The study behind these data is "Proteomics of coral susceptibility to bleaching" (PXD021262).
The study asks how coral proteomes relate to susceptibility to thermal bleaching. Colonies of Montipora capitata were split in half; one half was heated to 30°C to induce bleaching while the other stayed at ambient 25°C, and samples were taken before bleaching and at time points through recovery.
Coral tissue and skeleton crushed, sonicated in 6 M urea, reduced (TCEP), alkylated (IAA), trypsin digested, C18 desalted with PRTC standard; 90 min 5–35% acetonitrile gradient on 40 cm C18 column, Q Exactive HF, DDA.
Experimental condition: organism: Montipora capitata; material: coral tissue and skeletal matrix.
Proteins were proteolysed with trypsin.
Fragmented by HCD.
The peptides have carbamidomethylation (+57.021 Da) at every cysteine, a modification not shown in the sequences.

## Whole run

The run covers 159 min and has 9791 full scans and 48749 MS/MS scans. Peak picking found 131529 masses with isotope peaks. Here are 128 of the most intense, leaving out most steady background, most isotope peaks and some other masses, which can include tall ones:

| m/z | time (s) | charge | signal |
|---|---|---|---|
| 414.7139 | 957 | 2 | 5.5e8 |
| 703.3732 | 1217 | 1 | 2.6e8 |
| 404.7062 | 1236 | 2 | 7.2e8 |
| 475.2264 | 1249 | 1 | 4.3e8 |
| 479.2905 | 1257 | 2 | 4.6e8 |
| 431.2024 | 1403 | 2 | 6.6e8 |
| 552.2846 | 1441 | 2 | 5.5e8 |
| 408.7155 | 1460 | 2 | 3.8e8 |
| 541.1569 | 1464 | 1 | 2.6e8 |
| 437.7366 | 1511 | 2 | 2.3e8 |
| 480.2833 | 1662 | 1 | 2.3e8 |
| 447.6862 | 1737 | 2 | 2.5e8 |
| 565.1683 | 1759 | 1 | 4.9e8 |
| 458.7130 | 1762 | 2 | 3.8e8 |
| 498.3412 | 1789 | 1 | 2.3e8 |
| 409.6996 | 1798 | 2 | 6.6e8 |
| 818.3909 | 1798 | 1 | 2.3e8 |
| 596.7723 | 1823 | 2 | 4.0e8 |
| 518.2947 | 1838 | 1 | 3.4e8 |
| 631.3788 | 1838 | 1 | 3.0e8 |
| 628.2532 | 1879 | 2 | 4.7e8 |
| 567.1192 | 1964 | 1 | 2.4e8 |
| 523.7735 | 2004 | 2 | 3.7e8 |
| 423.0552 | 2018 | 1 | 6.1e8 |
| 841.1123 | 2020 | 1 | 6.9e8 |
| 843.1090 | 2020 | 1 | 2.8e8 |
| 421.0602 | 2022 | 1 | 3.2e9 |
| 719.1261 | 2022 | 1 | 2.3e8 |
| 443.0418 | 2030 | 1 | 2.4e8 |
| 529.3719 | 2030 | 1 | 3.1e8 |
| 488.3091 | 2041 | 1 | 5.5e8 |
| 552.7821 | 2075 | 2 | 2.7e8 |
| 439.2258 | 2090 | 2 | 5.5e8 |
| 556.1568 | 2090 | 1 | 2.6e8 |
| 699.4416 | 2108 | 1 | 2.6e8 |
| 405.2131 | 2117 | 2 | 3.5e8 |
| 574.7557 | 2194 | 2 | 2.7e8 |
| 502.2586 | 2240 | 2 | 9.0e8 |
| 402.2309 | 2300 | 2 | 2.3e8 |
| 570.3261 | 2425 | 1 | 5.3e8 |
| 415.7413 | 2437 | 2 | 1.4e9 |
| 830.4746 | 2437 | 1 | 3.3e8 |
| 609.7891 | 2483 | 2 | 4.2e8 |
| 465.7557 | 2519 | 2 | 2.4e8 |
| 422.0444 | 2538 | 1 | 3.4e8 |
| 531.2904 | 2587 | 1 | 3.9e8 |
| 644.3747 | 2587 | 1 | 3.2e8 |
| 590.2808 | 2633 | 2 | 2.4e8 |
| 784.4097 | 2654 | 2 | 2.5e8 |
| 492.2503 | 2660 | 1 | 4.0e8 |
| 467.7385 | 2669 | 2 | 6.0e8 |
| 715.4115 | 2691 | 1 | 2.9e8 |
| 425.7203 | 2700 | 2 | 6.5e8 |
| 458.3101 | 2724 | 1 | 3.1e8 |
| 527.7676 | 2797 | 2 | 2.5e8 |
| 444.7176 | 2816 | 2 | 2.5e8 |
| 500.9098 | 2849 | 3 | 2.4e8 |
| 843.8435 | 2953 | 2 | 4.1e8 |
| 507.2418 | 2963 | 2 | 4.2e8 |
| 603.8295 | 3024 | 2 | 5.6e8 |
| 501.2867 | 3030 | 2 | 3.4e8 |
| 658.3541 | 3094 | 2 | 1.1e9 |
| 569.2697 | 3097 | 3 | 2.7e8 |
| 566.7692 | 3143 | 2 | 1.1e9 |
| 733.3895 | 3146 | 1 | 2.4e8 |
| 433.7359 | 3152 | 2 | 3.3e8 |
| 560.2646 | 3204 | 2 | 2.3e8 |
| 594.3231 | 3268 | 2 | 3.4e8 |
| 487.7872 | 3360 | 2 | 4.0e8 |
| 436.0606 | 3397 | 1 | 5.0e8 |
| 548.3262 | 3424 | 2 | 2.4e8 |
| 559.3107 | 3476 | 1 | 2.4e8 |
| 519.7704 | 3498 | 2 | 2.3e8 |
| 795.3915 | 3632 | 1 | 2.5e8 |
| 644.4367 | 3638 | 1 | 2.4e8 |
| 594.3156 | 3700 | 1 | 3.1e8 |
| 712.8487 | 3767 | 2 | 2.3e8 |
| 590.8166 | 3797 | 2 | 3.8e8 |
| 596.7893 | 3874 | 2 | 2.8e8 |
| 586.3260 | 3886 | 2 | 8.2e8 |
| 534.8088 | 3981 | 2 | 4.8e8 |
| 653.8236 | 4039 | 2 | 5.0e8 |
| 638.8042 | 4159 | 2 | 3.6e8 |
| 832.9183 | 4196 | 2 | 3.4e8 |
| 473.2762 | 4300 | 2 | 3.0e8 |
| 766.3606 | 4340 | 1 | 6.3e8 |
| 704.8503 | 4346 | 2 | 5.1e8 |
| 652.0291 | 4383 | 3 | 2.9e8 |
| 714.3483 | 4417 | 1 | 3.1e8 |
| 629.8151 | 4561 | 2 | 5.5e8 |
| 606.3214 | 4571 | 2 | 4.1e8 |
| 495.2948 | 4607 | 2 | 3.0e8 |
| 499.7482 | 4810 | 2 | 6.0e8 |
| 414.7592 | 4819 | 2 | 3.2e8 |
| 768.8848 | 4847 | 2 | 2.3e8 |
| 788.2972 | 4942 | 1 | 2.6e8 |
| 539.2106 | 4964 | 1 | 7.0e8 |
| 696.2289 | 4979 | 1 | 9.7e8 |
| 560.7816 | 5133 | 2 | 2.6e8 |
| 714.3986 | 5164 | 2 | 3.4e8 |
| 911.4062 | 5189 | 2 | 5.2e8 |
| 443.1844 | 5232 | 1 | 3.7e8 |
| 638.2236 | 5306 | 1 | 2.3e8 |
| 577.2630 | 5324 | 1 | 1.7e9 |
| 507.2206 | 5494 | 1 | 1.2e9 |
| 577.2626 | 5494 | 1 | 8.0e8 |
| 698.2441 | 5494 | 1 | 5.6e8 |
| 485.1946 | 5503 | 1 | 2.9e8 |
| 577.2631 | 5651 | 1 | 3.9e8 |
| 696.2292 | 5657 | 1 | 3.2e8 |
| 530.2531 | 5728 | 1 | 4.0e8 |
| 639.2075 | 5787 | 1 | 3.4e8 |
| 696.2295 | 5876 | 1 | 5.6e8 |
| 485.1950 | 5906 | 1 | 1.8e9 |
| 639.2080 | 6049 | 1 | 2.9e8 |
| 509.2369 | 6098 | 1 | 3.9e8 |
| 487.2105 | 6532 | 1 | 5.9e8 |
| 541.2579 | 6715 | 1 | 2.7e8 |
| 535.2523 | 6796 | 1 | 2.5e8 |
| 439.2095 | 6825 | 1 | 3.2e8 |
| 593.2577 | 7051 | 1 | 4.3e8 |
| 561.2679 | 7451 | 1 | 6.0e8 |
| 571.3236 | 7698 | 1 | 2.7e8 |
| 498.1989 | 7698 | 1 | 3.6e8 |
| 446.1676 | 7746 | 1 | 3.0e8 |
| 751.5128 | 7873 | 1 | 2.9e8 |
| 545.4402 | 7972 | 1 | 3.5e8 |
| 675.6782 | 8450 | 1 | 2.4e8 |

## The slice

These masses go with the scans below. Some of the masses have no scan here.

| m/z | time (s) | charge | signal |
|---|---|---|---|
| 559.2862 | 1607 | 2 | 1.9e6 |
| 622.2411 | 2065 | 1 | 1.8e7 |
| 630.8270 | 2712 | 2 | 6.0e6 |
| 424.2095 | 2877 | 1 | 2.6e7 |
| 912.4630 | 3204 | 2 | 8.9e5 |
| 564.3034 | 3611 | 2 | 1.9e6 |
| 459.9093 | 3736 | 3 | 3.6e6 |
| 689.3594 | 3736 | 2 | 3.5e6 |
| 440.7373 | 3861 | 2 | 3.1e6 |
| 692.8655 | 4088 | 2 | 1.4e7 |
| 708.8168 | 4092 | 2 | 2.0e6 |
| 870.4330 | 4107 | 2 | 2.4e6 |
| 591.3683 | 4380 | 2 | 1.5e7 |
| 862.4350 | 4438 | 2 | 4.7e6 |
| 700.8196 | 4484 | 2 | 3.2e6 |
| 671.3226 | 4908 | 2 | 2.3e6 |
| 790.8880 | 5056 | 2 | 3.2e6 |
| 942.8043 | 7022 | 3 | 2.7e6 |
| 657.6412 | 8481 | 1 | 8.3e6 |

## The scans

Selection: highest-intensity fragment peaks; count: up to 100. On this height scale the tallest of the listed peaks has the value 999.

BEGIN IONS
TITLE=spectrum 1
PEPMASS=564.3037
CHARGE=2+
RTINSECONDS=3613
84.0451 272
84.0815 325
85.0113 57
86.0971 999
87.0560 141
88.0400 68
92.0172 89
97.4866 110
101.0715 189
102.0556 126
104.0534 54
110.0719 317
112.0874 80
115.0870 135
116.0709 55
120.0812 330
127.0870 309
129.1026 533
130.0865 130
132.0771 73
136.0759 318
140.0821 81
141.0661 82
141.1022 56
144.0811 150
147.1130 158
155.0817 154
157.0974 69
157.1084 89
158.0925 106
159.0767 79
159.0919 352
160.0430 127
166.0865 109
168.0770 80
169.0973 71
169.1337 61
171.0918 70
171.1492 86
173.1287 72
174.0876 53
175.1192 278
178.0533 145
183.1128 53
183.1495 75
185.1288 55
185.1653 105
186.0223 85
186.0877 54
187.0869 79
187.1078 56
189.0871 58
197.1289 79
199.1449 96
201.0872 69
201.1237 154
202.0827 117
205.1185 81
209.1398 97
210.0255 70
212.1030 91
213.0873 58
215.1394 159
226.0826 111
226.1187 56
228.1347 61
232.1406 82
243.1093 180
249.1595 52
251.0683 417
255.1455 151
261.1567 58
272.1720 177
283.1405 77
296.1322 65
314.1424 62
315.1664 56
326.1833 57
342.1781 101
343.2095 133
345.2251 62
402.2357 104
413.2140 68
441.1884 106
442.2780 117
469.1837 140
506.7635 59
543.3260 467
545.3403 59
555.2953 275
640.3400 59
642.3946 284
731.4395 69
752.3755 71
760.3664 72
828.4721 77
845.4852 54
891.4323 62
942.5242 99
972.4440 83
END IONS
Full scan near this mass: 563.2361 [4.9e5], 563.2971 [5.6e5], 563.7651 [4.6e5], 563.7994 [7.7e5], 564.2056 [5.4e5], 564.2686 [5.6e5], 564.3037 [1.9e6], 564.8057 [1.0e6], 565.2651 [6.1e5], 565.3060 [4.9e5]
Fragment annotation: {"y1": 175.1192, "y2": 272.1720, "y3": 343.2095, "y4": 442.2780, "y5": 543.3260, "y6": 642.3946, "y7": 828.4721, "y9": 942.5242, "b2": 186.0877, "b3": 243.1093, "y1-H2O": 157.1084, "y2-NH3": 255.1455, "y3-NH3": 326.1833, "b2-H2O": 168.0770, "b3-NH3": 226.0826, "b5-NH3": 469.1837, "a1": 101.0715, "a2": 158.0925, "parent-H2O++": 555.2953, "Q-NH3 immonium": 84.0451, "R-NH3 immonium": 112.0874, "W immonium": 159.0919}
Peptide: QGGGWVTVAPR
Posterior probability: 99%
Other possibilities: -

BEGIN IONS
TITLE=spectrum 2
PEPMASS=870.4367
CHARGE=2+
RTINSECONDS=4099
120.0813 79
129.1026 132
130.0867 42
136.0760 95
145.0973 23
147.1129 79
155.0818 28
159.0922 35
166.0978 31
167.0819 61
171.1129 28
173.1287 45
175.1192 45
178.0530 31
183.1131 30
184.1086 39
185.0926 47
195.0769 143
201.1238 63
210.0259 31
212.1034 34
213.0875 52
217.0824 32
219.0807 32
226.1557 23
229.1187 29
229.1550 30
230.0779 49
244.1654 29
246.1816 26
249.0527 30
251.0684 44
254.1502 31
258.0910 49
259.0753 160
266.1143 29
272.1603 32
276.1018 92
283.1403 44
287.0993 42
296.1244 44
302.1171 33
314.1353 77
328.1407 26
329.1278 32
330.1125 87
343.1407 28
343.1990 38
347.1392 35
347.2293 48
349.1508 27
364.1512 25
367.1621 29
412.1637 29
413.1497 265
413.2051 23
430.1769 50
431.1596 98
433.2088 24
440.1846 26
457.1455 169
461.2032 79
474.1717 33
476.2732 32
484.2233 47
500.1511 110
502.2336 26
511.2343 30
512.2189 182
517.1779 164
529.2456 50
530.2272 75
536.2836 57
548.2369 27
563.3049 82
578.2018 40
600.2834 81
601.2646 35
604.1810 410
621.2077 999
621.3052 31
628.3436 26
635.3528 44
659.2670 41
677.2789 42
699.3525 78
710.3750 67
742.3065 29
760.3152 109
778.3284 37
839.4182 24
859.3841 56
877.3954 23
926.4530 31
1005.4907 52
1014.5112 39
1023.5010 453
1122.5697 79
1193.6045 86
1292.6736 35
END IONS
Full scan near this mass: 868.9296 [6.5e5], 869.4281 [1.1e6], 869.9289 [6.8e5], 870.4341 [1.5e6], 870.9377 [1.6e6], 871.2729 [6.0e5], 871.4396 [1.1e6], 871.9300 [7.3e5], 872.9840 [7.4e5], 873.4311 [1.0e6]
Fragment annotation: {"y1": 147.1129, "y2": 246.1816, "y3": 347.2293, "y4": 476.2732, "y5": 563.3049, "y6": 710.3750, "y7": 839.4182, "y8": 926.4530, "y9": 1023.5010, "y10": 1122.5697, "y11": 1193.6045, "y12": 1292.6736, "b2": 276.1018, "b3": 347.1392, "y1-H2O": 129.1026, "y1-NH3": 130.0867, "y2-NH3": 229.1550, "y9-H2O": 1005.4907, "b2-CH4SO": 212.1034, "b2-H2O": 258.0910, "b2-NH3": 259.0753, "b3-CH4SO": 283.1403, "b3-H2O": 329.1278, "b3-NH3": 330.1125, "b4-H2O": 430.1769, "b4-NH3": 431.1596, "b5-H2O": 529.2456, "b5-NH3": 530.2272, "b6-H2O": 600.2834, "b6-NH3": 601.2646, "b7-H2O": 699.3525, "int. ATV-H2O": 254.1502, "int. ATV": 272.1603, "int. PSE-H2O": 296.1244, "int. PSE": 314.1353, "int. ATVA": 343.1990, "int. SEF": 364.1512, "int. VPSE": 413.2051, "int. PSEF": 461.2032, "int. PSEFS": 548.2369, "int. PSEFSE": 677.2789, "F immonium": 120.0813}
Peptide: QM(+15.99)ATVAVPSEFSETVK
Posterior probability: 99%
Other possibilities: -

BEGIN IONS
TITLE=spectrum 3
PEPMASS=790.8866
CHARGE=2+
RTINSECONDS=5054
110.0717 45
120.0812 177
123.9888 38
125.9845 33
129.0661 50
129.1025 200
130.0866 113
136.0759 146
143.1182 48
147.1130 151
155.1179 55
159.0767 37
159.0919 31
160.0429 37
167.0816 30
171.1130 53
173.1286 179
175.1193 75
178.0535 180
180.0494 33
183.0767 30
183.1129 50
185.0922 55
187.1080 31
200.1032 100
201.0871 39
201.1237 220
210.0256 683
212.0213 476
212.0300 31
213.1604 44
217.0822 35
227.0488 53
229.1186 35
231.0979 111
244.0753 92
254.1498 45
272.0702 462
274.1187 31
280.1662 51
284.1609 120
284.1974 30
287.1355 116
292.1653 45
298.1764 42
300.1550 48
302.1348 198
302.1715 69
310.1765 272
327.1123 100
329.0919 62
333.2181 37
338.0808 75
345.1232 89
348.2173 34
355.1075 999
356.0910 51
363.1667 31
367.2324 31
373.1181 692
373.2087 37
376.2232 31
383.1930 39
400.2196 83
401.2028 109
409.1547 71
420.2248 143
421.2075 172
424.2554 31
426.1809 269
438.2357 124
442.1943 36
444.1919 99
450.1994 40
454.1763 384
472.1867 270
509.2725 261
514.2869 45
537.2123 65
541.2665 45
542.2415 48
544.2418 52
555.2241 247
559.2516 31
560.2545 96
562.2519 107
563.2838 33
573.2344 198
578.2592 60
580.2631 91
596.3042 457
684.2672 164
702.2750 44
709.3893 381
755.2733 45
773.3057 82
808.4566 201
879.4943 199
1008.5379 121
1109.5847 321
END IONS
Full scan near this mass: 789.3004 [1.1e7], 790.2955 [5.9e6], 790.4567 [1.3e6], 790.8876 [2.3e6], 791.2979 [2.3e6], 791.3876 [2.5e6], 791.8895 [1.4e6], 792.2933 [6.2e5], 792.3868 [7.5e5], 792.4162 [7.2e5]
Fragment annotation: {"y1": 147.1130, "y2": 310.1765, "y3": 438.2357, "y4": 509.2725, "y5": 596.3042, "y6": 709.3893, "y7": 808.4566, "y8": 879.4943, "y9": 1008.5379, "y10": 1109.5847, "b2": 272.0702, "b3": 373.1181, "b4": 472.1867, "b5": 573.2344, "b6": 702.2750, "y1-H2O": 129.1025, "y1-NH3": 130.0866, "y2-H2O": 292.1653, "y3-H2O": 420.2248, "y3-NH3": 421.2075, "b3-H2O": 355.1075, "b3-NH3": 356.0910, "b4-H2O": 454.1763, "b5-H2O": 555.2241, "b6-H2O": 684.2672, "a2": 244.0753, "a3": 345.1232, "a4": 444.1919, "int. AV-CO": 143.1182, "int. SA": 159.0767, "int. AV": 171.1130, "int. TV-CO": 173.1286, "int. EA-H2O": 183.0767, "int. TV-H2O": 183.1129, "int. AQ": 200.1032, "int. EA": 201.0871, "int. TV": 201.1237, "int. VL": 213.1604, "int. TE": 231.0979, "int. TVT-H2O": 284.1609, "int. AVL": 284.1974, "int. SAQ": 287.1355, "int. EAV": 300.1550, "int. TEA": 302.1348, "int. TVT": 302.1715, "int. AQY": 363.1667, "int. LSAQ": 400.2196, "int. VTEA": 401.2028, "int. SAQY": 450.1994, "Y immonium": 136.0759}
Peptide: CQ(-17.03)TVTEAVLSAQYK
Posterior probability: 75%
Other possibilities: -

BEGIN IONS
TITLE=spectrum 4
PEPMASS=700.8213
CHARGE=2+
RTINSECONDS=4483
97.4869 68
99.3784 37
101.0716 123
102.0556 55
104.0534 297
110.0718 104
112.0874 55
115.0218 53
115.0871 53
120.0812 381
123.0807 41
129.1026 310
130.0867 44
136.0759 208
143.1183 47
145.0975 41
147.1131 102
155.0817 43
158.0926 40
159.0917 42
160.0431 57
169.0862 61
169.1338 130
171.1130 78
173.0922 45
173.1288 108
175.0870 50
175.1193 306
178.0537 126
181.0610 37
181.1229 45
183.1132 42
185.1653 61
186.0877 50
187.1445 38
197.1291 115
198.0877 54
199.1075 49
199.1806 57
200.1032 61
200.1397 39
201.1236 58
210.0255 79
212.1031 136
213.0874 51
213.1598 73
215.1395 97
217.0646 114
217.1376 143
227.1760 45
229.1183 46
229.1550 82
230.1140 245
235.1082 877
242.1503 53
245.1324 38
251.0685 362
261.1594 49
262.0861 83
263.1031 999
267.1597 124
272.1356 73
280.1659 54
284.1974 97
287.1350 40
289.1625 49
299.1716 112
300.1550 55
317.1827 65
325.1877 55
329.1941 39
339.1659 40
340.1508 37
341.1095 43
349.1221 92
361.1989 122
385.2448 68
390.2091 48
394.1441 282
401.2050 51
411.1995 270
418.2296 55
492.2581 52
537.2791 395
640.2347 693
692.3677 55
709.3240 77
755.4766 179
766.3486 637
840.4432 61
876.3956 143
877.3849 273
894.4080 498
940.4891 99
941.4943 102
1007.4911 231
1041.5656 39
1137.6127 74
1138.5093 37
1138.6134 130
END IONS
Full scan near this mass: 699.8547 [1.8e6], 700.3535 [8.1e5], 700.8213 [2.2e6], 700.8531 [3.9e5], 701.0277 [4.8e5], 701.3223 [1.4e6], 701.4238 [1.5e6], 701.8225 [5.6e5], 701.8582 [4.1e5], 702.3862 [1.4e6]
Fragment annotation: {"y1": 175.1193, "y2": 289.1625, "y3": 390.2091, "y4": 537.2791, "y6": 709.3240, "y7": 766.3486, "y8": 894.4080, "y9": 1007.4911, "b2": 263.1031, "b3": 394.1441, "y1-NH3": 158.0926, "y2-NH3": 272.1356, "y8-H2O": 876.3956, "y8-NH3": 877.3849, "a2": 235.1082, "int. QG": 186.0877, "int. MI-CO": 217.1376, "int. IQ": 242.1503, "int. MI": 245.1324, "int. IQG": 299.1716, "Q immonium": 101.0716, "M immonium": 104.0534, "R-NH3 immonium": 112.0874, "F immonium": 120.0812}
Peptide: DFMIQGGDFTNR
Posterior probability: 99%
Other possibilities: -

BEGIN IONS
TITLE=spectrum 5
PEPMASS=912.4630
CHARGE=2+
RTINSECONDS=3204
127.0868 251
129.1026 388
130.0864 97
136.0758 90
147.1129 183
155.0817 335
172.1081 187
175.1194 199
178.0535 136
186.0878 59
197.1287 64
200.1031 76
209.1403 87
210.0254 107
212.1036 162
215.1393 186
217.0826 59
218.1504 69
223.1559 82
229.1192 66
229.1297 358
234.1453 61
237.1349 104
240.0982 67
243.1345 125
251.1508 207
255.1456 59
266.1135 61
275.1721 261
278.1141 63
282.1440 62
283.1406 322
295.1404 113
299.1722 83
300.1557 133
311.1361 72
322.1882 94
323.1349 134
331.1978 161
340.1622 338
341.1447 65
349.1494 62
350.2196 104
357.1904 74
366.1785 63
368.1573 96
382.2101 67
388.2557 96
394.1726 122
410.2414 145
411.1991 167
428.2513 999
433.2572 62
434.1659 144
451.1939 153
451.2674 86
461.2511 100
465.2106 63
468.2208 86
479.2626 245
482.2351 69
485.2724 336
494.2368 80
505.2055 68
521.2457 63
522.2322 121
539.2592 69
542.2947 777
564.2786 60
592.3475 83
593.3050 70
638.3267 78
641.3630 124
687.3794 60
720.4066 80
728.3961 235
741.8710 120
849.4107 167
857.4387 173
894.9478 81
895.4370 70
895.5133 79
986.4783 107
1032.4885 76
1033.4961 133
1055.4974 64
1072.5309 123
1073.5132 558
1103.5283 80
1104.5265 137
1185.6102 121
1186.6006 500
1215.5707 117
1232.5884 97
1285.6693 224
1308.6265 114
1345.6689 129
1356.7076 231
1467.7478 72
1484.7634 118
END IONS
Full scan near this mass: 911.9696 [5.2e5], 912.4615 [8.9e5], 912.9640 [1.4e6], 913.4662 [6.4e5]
Fragment annotation: {"y1": 147.1129, "y2": 218.1504, "y3": 275.1721, "y4": 388.2557, "y7": 687.3794, "y10": 1032.4885, "y11": 1103.5283, "b2": 243.1345, "b4": 479.2626, "b5": 592.3475, "y1-H2O": 129.1026, "y1-NH3": 130.0864, "b4-H2O": 461.2511, "a2": 215.1393, "a4": 451.2674}
Peptide: EIVHLQ(+0.98)AGQCGNQIGAK
Posterior probability: 30%
Other possibilities: EIVHIQ(+0.98)AGQCGNQIGAK (confidence 30%); EIVHLQAGQ(+0.98)CGNQIGAK (confidence 20%)

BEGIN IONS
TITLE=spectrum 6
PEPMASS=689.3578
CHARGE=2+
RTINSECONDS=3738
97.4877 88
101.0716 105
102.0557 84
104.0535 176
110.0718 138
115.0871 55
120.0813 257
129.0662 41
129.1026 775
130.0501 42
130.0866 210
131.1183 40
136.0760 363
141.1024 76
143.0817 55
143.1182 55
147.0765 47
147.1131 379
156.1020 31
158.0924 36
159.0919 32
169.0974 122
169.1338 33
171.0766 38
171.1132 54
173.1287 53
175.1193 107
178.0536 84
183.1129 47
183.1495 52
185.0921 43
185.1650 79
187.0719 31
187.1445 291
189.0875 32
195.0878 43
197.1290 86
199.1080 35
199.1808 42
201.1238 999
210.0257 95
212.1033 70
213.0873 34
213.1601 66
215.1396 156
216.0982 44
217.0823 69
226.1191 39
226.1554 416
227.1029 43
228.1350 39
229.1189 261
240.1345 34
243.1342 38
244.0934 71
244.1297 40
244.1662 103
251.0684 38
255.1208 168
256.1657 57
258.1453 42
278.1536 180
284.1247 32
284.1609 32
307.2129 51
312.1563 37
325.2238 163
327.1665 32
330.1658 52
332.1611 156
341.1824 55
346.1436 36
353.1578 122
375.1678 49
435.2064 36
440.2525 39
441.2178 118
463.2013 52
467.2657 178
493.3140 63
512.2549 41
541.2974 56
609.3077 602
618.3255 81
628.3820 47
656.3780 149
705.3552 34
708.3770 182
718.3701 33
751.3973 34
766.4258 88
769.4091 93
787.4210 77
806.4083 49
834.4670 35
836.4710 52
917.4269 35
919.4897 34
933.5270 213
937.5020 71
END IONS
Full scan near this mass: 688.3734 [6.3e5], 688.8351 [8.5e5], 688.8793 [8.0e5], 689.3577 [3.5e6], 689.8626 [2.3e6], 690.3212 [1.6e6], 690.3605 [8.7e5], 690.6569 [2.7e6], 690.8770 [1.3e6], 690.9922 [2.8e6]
Fragment annotation: {"y1": 147.1131, "y2": 278.1536, "y3": 441.2178, "y4": 512.2549, "y5": 609.3077, "y6": 708.3770, "y7": 836.4710, "y8": 933.5270, "y8++": 467.2657, "b2": 229.1189, "b3": 330.1658, "b7": 769.4091, "b9": 937.5020, "y1-H2O": 129.1026, "y1-NH3": 130.0866, "b3-H2O": 312.1563, "b7-H2O": 751.3973, "b9-H2O": 919.4897, "a2": 201.1238, "int. PKV": 325.2238, "int. PAY": 332.1611, "int. DPK": 341.1824, "int. DPKV": 440.2525, "int. PAYM": 463.2013, "int. PKVPA": 493.3140, "int. PKVPAY": 656.3780, "M immonium": 104.0535, "Y immonium": 136.0760}
Peptide: DITDPKVPAYMK
Posterior probability: 99%
Other possibilities: -

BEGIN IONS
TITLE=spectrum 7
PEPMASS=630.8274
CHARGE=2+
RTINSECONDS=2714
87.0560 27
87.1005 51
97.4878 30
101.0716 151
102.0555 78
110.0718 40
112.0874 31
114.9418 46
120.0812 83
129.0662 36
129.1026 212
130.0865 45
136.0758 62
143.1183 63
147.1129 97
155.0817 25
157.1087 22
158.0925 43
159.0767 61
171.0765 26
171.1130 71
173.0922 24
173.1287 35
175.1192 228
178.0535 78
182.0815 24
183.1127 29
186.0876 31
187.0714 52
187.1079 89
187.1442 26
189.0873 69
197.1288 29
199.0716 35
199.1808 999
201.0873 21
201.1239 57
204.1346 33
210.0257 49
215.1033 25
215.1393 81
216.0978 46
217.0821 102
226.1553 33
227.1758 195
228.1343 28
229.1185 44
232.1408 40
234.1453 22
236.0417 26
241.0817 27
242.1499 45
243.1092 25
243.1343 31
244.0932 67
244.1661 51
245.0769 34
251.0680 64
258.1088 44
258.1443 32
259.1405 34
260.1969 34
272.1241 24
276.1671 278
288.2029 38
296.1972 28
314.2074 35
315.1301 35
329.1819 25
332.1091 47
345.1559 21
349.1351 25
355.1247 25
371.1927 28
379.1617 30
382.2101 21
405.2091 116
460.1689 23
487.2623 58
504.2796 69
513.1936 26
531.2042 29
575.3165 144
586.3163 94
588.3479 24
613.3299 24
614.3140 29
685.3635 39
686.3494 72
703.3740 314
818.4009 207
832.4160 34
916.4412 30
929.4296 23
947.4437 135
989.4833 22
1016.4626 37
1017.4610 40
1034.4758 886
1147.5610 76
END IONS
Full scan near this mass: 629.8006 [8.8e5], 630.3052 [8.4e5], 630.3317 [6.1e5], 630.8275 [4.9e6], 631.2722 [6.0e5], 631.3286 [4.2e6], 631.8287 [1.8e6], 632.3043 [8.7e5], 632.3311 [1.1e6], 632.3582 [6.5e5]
Fragment annotation: {"y1": 175.1192, "y2": 276.1671, "y3": 405.2091, "y4": 504.2796, "y5": 575.3165, "y6": 703.3740, "y7": 818.4009, "y8": 947.4437, "y9": 1034.4758, "y10": 1147.5610, "b2": 227.1758, "b3": 314.2074, "y1-H2O": 157.1087, "y1-NH3": 158.0925, "y2-NH3": 259.1405, "y6-H2O": 685.3635, "y6-NH3": 686.3494, "y8-H2O": 929.4296, "y9-H2O": 1016.4626, "b3-H2O": 296.1972, "a2": 199.1808, "int. AV-CO": 143.1183, "int. AV": 171.1130, "int. IS-CO": 173.1287, "int. IS-H2O": 183.1127, "int. SE-CO": 189.0873, "int. SE-H2O": 199.0716, "int. IS": 201.1239, "int. DQ-CO": 216.0978, "int. SE": 217.0821, "int. VE": 229.1185, "int. DQ": 244.0932, "int. ED": 245.0769, "int. DQA": 315.1301, "int. SED": 332.1091, "int. SEDQ": 460.1689, "Q immonium": 101.0716, "E immonium": 102.0555, "R-NH3 immonium": 112.0874, "y9-H2O M+1": 1017.4610}
Peptide: IISEDQAVETR
Posterior probability: 99%
Other possibilities: -

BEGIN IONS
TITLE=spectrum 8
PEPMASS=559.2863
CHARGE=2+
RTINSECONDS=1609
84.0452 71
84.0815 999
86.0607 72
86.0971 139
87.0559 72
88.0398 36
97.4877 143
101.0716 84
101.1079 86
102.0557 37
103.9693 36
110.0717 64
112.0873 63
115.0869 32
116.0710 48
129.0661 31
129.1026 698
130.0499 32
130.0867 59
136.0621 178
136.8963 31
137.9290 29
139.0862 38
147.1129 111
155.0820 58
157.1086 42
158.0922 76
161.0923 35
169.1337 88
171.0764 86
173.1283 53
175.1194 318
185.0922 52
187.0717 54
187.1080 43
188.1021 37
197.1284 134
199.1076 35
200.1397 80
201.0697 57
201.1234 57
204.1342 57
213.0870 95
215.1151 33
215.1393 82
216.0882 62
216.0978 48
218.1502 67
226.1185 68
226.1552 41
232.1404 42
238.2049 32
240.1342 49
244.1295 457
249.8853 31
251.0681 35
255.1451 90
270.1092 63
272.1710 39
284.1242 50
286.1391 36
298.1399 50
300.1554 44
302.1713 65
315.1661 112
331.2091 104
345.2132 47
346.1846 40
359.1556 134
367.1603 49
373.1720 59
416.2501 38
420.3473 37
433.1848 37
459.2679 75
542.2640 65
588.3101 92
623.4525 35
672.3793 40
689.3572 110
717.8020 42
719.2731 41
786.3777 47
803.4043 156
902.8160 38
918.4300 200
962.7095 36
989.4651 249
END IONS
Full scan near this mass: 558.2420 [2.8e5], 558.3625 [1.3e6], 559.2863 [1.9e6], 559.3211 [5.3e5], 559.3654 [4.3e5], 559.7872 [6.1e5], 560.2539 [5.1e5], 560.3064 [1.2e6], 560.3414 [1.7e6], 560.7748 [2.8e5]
Fragment annotation: {"y1": 175.1194, "y2": 232.1404, "y3": 346.1846, "y4": 459.2679, "y5": 588.3101, "y6": 689.3572, "y7": 803.4043, "y8": 918.4300, "y9": 989.4651, "b2": 200.1397, "b3": 315.1661, "y1-H2O": 157.1086, "y1-NH3": 158.0922, "y2-NH3": 215.1151, "y7-NH3": 786.3777, "b3-NH3": 298.1399, "a1": 101.1079, "E-H2O immonium": 84.0452, "K-NH3 immonium": 84.0815, "L/I immonium": 86.0971, "N immonium": 87.0559, "D immonium": 88.0398, "E immonium": 102.0557, "R-NH3 immonium": 112.0873}
Peptide: KADNTELNGR
Posterior probability: 99%
Other possibilities: -

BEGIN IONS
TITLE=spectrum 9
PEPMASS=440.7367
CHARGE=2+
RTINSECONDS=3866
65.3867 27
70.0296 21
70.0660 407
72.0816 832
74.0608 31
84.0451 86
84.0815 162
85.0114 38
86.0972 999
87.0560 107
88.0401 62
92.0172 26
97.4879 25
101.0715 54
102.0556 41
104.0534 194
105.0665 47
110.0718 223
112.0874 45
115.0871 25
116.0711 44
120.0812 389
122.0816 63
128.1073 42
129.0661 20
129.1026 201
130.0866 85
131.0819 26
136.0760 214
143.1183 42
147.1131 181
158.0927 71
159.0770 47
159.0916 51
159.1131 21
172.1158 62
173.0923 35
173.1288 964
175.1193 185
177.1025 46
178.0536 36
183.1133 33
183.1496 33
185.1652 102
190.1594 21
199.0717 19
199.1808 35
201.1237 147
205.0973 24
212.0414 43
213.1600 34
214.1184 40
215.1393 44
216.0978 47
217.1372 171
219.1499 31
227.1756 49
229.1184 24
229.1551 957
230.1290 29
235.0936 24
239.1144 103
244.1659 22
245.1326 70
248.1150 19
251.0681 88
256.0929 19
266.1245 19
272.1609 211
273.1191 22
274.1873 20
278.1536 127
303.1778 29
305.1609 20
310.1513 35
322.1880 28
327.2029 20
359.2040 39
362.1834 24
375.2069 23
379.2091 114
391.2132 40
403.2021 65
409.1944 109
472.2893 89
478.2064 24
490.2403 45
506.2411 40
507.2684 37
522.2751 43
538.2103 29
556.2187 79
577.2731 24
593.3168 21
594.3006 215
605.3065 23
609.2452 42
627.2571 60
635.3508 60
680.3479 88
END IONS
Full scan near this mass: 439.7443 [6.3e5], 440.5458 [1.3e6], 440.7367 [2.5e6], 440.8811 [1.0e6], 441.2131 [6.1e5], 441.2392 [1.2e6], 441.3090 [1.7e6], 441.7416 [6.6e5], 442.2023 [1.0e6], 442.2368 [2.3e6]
Fragment annotation: {"y1": 147.1131, "y2": 278.1536, "y3": 409.1944, "y4": 522.2751, "y5": 593.3168, "y6": 680.3479, "b2": 201.1237, "y1-H2O": 129.1026, "y1-NH3": 130.0866, "b2-H2O": 183.1133, "a2": 173.1288, "int. LSA": 272.1609, "int. SAIM": 403.2021, "K-NH3 immonium": 84.0815, "L/I immonium": 86.0972, "M immonium": 104.0534}
Peptide: SLSAIMMK
Posterior probability: 99%
Other possibilities: -

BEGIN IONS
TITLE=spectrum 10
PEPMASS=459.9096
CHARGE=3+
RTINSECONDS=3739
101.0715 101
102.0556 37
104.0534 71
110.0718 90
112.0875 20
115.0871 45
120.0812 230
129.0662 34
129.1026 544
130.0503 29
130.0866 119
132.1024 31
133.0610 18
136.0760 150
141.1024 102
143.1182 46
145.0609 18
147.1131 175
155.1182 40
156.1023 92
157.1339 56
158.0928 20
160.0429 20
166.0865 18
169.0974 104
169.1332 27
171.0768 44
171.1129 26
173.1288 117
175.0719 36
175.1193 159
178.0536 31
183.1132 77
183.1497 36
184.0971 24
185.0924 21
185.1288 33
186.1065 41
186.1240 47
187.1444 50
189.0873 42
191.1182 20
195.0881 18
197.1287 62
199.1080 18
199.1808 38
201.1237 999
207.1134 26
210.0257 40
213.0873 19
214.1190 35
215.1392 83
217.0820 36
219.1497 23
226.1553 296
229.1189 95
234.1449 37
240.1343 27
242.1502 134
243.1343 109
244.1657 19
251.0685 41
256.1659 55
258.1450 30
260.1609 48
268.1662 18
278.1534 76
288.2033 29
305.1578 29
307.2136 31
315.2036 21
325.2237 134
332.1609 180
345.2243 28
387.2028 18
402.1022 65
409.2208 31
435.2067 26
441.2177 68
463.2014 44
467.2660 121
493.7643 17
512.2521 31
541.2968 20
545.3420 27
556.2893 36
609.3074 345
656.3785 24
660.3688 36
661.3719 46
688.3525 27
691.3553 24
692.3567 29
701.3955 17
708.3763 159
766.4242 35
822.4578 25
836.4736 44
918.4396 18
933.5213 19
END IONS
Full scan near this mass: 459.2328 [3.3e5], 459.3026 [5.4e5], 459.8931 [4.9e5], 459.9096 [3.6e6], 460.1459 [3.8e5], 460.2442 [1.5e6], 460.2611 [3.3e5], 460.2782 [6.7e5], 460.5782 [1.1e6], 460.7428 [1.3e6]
Same neutral mass as scan 6, at another charge and at about the same time. Shared peaks include that scan's y2, y3, y4, y5, y6, y7, y8 and y8++.
Fragment annotation: {"y1": 147.1131, "y2": 278.1534, "y3": 441.2177, "y4": 512.2521, "y5": 609.3074, "y5++": 305.1578, "y6": 708.3763, "y7": 836.4736, "y8": 933.5213, "y8++": 467.2660, "b2": 229.1189, "y1-H2O": 129.1026, "y1-NH3": 130.0866, "y6-NH3": 691.3553, "a2": 201.1237, "int. VPA": 268.1662, "int. PKV": 325.2237, "int. PAY": 332.1609, "int. PAYM": 463.2014, "int. PKVPAY": 656.3785, "M immonium": 104.0534, "Y immonium": 136.0760}
Peptide: DITDPKVPAYMK
Posterior probability: 99%
Other possibilities: -

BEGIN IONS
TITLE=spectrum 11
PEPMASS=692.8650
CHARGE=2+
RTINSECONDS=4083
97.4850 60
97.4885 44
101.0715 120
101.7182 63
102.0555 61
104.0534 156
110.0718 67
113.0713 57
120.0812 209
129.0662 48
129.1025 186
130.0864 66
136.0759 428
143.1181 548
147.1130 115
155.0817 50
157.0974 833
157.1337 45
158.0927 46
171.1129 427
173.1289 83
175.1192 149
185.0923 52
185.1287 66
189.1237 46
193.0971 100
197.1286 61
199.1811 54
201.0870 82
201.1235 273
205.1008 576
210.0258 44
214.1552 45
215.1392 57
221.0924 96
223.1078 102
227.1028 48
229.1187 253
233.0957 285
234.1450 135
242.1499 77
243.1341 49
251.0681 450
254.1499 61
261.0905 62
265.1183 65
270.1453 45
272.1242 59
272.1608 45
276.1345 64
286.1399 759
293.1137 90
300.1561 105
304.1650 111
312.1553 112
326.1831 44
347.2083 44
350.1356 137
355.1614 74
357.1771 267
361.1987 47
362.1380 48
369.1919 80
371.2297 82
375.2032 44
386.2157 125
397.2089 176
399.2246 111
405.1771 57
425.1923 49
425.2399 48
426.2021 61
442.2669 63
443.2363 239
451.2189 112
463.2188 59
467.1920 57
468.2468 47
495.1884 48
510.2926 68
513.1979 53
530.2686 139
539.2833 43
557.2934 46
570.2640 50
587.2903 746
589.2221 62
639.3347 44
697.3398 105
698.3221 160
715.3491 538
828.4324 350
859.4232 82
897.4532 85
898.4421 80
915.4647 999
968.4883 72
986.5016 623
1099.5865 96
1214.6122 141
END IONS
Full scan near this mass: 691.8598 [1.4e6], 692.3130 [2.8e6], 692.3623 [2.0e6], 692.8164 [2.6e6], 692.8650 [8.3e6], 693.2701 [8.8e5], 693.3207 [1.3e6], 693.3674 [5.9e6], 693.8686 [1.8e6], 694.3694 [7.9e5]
Fragment annotation: {"y1": 175.1192, "y4": 386.2157, "y5": 443.2363, "y6": 530.2686, "y7": 587.2903, "y8": 715.3491, "y9": 828.4324, "y10": 915.4647, "y11": 986.5016, "y12": 1099.5865, "y13": 1214.6122, "b2": 171.1129, "b3": 286.1399, "b4": 399.2246, "b6": 557.2934, "y1-NH3": 158.0927, "y4-NH3": 369.1919, "y7-NH3": 570.2640, "y8-H2O": 697.3398, "y8-NH3": 698.3221, "y10-H2O": 897.4532, "y10-NH3": 898.4421, "y11-H2O": 968.4883, "b6-H2O": 539.2833, "a2": 143.1181, "a4": 371.2297, "int. GP": 155.0817, "int. LA-CO": 157.1337, "int. SL-CO": 173.1289, "int. LA": 185.1287, "int. SL": 201.1235, "int. LQ-CO": 214.1552, "int. ID": 229.1187, "int. LQ": 242.1499, "int. LAS-H2O": 254.1499, "int. LAS": 272.1608, "int. DLA": 300.1561, "Q immonium": 101.0715}
Peptide: GIDLASLQGSGPGGR
Posterior probability: 99%
Other possibilities: -

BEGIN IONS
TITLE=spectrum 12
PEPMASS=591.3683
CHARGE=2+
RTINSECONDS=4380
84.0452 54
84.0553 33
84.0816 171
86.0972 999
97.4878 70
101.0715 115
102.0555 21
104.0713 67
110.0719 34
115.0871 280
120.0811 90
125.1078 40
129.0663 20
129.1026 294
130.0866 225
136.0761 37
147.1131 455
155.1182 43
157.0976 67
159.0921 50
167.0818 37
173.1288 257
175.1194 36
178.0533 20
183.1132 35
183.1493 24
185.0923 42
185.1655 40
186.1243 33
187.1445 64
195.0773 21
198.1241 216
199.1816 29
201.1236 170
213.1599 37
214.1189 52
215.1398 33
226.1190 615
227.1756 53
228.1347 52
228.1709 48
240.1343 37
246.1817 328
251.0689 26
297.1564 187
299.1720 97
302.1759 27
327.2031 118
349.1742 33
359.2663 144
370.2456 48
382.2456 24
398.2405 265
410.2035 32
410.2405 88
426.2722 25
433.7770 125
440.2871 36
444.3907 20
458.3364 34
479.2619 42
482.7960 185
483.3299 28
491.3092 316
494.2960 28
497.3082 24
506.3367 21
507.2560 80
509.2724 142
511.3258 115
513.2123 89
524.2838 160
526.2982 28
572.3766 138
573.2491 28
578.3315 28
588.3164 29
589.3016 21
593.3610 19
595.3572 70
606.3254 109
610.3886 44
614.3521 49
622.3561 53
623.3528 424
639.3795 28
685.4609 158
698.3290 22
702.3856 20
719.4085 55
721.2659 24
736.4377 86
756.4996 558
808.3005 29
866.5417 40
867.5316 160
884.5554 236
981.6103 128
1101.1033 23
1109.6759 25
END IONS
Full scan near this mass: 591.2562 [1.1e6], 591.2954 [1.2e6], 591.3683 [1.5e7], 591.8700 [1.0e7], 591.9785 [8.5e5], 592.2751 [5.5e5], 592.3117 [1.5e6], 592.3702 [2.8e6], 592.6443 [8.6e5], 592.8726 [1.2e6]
Fragment annotation: {"y1": 147.1131, "y2": 246.1817, "y3": 359.2663, "y4": 458.3364, "y5": 572.3766, "y6": 685.4609, "y7": 756.4996, "y8": 884.5554, "y9": 981.6103, "y9++": 491.3092, "b2": 201.1236, "y1-H2O": 129.1026, "y1-NH3": 130.0866, "y2-H2O": 228.1709, "y8-NH3": 867.5316, "y9-NH3++": 482.7960, "b2-H2O": 183.1132, "b5-H2O": 479.2619, "a2": 173.1288, "int. SP-CO": 157.0976, "int. SP-H2O": 167.0818, "int. SP": 185.0923, "int. VI-CO": 185.1655, "int. NV-CO": 186.1243, "int. PQ-CO": 198.1241, "int. VI": 213.1599, "int. NV": 214.1189, "int. PQ": 226.1190, "int. LN": 228.1347, "int. PQA": 297.1564, "int. ALN": 299.1720, "int. LNV": 327.2031, "int. ALNV": 398.2405, "int. PQAL": 410.2405, "int. NVIV": 426.2722, "int. LNVI": 440.2871, "int. PQALN": 524.2838, "int. PQALNV": 623.3528, "Q-NH3 immonium": 84.0452, "K-NH3 immonium": 84.0816, "L/I immonium": 86.0972, "Q immonium": 101.0715}
Peptide: LSPQALNVIVK
Posterior probability: 99%
Other possibilities: -

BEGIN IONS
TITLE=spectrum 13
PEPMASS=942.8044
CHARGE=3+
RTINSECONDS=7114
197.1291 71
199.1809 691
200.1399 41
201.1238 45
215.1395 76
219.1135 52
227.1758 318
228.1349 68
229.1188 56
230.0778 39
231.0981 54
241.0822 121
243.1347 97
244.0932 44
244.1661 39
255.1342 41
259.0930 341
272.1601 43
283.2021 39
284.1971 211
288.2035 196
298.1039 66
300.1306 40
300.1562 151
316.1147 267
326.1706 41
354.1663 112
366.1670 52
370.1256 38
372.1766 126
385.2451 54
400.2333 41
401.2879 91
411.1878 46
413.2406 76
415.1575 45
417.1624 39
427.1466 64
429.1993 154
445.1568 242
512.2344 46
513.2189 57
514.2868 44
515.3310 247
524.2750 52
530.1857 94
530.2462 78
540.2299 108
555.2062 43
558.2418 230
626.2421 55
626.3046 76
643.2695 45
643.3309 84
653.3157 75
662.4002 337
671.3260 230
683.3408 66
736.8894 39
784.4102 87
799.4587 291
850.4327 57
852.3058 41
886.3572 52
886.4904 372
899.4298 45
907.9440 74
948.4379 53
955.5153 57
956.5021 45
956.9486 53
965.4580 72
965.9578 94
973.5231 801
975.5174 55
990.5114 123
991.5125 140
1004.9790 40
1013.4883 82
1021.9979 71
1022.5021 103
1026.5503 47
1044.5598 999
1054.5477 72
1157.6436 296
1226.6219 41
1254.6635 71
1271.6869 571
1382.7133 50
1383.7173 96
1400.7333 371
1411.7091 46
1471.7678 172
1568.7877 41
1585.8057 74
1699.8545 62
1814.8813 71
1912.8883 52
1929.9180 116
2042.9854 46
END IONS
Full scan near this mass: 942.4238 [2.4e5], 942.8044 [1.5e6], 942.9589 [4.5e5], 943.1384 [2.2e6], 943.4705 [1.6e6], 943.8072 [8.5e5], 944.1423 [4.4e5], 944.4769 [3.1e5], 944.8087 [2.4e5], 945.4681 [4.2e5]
Fragment annotation: none
Peptide: not identified

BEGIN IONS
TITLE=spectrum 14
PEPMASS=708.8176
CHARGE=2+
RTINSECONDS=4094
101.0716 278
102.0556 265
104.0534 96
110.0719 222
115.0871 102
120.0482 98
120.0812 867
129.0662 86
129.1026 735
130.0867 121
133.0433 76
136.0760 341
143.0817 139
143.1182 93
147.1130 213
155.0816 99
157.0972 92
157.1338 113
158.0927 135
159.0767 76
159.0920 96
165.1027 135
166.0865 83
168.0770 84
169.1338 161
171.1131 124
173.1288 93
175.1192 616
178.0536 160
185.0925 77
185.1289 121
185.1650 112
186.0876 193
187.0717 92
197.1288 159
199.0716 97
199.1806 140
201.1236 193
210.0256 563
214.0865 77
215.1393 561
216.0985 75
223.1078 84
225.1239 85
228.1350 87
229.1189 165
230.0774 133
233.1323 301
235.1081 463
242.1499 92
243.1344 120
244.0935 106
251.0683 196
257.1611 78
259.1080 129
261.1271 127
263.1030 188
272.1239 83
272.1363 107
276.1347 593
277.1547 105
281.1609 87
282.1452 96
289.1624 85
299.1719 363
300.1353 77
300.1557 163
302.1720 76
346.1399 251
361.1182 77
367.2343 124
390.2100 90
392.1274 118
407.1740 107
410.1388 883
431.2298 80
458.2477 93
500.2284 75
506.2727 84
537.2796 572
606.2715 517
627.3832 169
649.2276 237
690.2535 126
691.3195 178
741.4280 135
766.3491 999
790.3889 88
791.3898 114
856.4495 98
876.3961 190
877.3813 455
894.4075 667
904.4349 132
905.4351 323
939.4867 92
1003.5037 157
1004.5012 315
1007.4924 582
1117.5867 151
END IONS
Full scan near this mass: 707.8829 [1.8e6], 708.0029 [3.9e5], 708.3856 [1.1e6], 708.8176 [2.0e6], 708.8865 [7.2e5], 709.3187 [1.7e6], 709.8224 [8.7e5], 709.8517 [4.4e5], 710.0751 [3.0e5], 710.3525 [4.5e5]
Relative to scan 4, the neutral mass is about 15.99 Da heavier. Shared peaks include scan 4's b2, y1, y2, y3, y4, y7, y8 and y9. Moved by the same mass: that scan's b3 to 410.1388.
Fragment annotation: {"y1": 175.1192, "y2": 289.1624, "y3": 390.2100, "y4": 537.2796, "y7": 766.3491, "y8": 894.4075, "y9": 1007.4924, "b2": 263.1030, "b3": 410.1388, "y1-NH3": 158.0927, "y2-NH3": 272.1363, "y6-H2O": 691.3195, "y8-H2O": 876.3961, "y8-NH3": 877.3813, "b3-CH4SO": 346.1399, "b3-H2O": 392.1274, "a2": 235.1081, "int. GGD": 230.0774, "int. IQG": 299.1719, "Q immonium": 101.0716, "M immonium": 104.0534, "F immonium": 120.0812}
Peptide: DFM(+15.99)IQGGDFTNR
Posterior probability: 99%
Other possibilities: -

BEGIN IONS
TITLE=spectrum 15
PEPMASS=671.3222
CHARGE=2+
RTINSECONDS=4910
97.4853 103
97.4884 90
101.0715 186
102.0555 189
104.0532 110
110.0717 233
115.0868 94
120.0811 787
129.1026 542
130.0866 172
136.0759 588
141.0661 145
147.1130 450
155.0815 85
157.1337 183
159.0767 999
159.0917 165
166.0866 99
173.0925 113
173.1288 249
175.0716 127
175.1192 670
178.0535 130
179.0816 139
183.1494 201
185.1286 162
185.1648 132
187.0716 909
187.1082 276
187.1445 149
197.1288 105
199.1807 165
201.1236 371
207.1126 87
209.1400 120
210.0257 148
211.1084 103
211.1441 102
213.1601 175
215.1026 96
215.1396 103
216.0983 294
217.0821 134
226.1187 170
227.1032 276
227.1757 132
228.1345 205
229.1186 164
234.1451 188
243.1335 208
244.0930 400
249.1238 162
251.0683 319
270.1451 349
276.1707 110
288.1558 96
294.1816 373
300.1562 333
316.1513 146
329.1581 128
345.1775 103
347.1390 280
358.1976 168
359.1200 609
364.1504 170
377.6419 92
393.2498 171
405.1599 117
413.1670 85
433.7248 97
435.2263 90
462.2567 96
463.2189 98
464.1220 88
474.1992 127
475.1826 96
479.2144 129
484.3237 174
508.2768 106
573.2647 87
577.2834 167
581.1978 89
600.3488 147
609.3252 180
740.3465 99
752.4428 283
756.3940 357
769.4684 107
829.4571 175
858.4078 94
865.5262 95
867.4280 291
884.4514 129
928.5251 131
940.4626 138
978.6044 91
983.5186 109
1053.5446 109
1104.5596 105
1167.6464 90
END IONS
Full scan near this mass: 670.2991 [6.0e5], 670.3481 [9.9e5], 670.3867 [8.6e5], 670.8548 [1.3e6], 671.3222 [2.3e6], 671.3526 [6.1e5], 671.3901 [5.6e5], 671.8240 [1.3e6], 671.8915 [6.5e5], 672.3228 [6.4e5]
Fragment annotation: {"y1": 147.1130, "y2": 294.1816, "y3": 393.2498, "y4": 508.2768, "y5": 609.3252, "y6": 756.3940, "y7": 884.4514, "y8": 983.5186, "b2": 187.0716, "b3": 244.0930, "b4": 359.1200, "y1-H2O": 129.1026, "y1-NH3": 130.0866, "y2-H2O": 276.1707, "y7-NH3": 867.4280, "y7-H2O++": 433.7248, "a2": 159.0767, "a3": 216.0983, "int. TDV": 316.1513, "int. FTD": 364.1504, "int. FTDV": 463.2189, "Q immonium": 101.0715, "F immonium": 120.0811}
Peptide: DAGDVQFTDVFK
Posterior probability: 99%
Other possibilities: -

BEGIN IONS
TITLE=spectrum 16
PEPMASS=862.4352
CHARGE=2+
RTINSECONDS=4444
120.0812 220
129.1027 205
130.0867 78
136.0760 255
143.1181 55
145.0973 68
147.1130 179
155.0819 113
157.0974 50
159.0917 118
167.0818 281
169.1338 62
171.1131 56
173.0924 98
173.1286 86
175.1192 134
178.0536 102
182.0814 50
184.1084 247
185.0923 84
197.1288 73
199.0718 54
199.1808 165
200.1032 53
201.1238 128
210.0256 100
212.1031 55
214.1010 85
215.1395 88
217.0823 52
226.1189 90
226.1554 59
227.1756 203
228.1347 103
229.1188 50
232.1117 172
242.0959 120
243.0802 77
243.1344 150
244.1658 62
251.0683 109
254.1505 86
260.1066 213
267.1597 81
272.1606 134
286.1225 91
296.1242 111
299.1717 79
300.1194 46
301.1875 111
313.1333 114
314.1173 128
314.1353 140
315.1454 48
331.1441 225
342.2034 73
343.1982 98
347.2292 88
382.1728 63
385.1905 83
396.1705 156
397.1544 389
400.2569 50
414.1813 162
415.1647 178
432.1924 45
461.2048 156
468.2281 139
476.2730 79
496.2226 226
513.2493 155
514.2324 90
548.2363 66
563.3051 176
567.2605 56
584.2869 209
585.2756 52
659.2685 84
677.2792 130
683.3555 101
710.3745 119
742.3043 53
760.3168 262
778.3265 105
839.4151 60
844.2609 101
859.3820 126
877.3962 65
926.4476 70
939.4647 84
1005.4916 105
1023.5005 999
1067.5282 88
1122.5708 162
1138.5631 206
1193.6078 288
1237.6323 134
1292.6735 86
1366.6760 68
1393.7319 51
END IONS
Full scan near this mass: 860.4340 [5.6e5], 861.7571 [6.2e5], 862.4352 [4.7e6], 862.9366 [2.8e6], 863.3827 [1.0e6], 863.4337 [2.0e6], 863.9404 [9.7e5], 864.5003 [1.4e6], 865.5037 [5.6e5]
Against scan 2, the neutral mass is about 16.00 Da lighter. Shared peaks include that scan's y5, y6, y7, y8, y9, y10, y11 and y12. Shifted by that mass: scan 2's b2 to 260.1066, b3 to 331.1441.
Fragment annotation: {"y1": 147.1130, "y3": 347.2292, "y4": 476.2730, "y5": 563.3051, "y6": 710.3745, "y7": 839.4151, "y8": 926.4476, "y9": 1023.5005, "y10": 1122.5708, "y11": 1193.6078, "y12": 1292.6735, "y13": 1393.7319, "b2": 260.1066, "b3": 331.1441, "b4": 432.1924, "y1-H2O": 129.1027, "y1-NH3": 130.0867, "y9-H2O": 1005.4916, "b2-H2O": 242.0959, "b2-NH3": 243.0802, "b3-H2O": 313.1333, "b3-NH3": 314.1173, "b4-H2O": 414.1813, "b4-NH3": 415.1647, "b5-H2O": 513.2493, "b5-NH3": 514.2324, "b6-H2O": 584.2869, "b6-NH3": 585.2756, "b7-H2O": 683.3555, "a2": 232.1117, "int. ATV-H2O": 254.1505, "int. ATV": 272.1606, "int. PSE-H2O": 296.1242, "int. PSE": 314.1353, "int. ATVA": 343.1982, "int. PSEF": 461.2048, "int. PSEFS": 548.2363, "int. PSEFSE": 677.2792, "F immonium": 120.0812}
Peptide: QMATVAVPSEFSETVK
Posterior probability: 99%
Other possibilities: -

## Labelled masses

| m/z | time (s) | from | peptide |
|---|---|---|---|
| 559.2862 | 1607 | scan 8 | KADNTELNGR |
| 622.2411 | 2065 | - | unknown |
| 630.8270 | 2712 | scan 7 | IISEDQAVETR |
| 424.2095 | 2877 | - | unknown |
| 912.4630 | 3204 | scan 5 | EIVHLQ(+0.98)AGQCGNQIGAK (only a guess) |
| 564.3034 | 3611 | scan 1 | QGGGWVTVAPR |
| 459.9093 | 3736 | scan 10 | DITDPKVPAYMK |
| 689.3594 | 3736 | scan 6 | DITDPKVPAYMK |
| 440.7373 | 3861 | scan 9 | SLSAIMMK |
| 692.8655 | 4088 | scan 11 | GIDLASLQGSGPGGR |
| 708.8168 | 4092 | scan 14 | DFM(+15.99)IQGGDFTNR |
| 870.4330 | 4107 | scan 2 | QM(+15.99)ATVAVPSEFSETVK |
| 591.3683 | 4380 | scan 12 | LSPQALNVIVK |
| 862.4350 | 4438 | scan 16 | QMATVAVPSEFSETVK |
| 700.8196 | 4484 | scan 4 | DFMIQGGDFTNR |
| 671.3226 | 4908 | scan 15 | DAGDVQFTDVFK |
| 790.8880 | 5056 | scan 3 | CQ(-17.03)TVTEAVLSAQYK (uncertain) |
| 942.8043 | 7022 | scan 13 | unknown |
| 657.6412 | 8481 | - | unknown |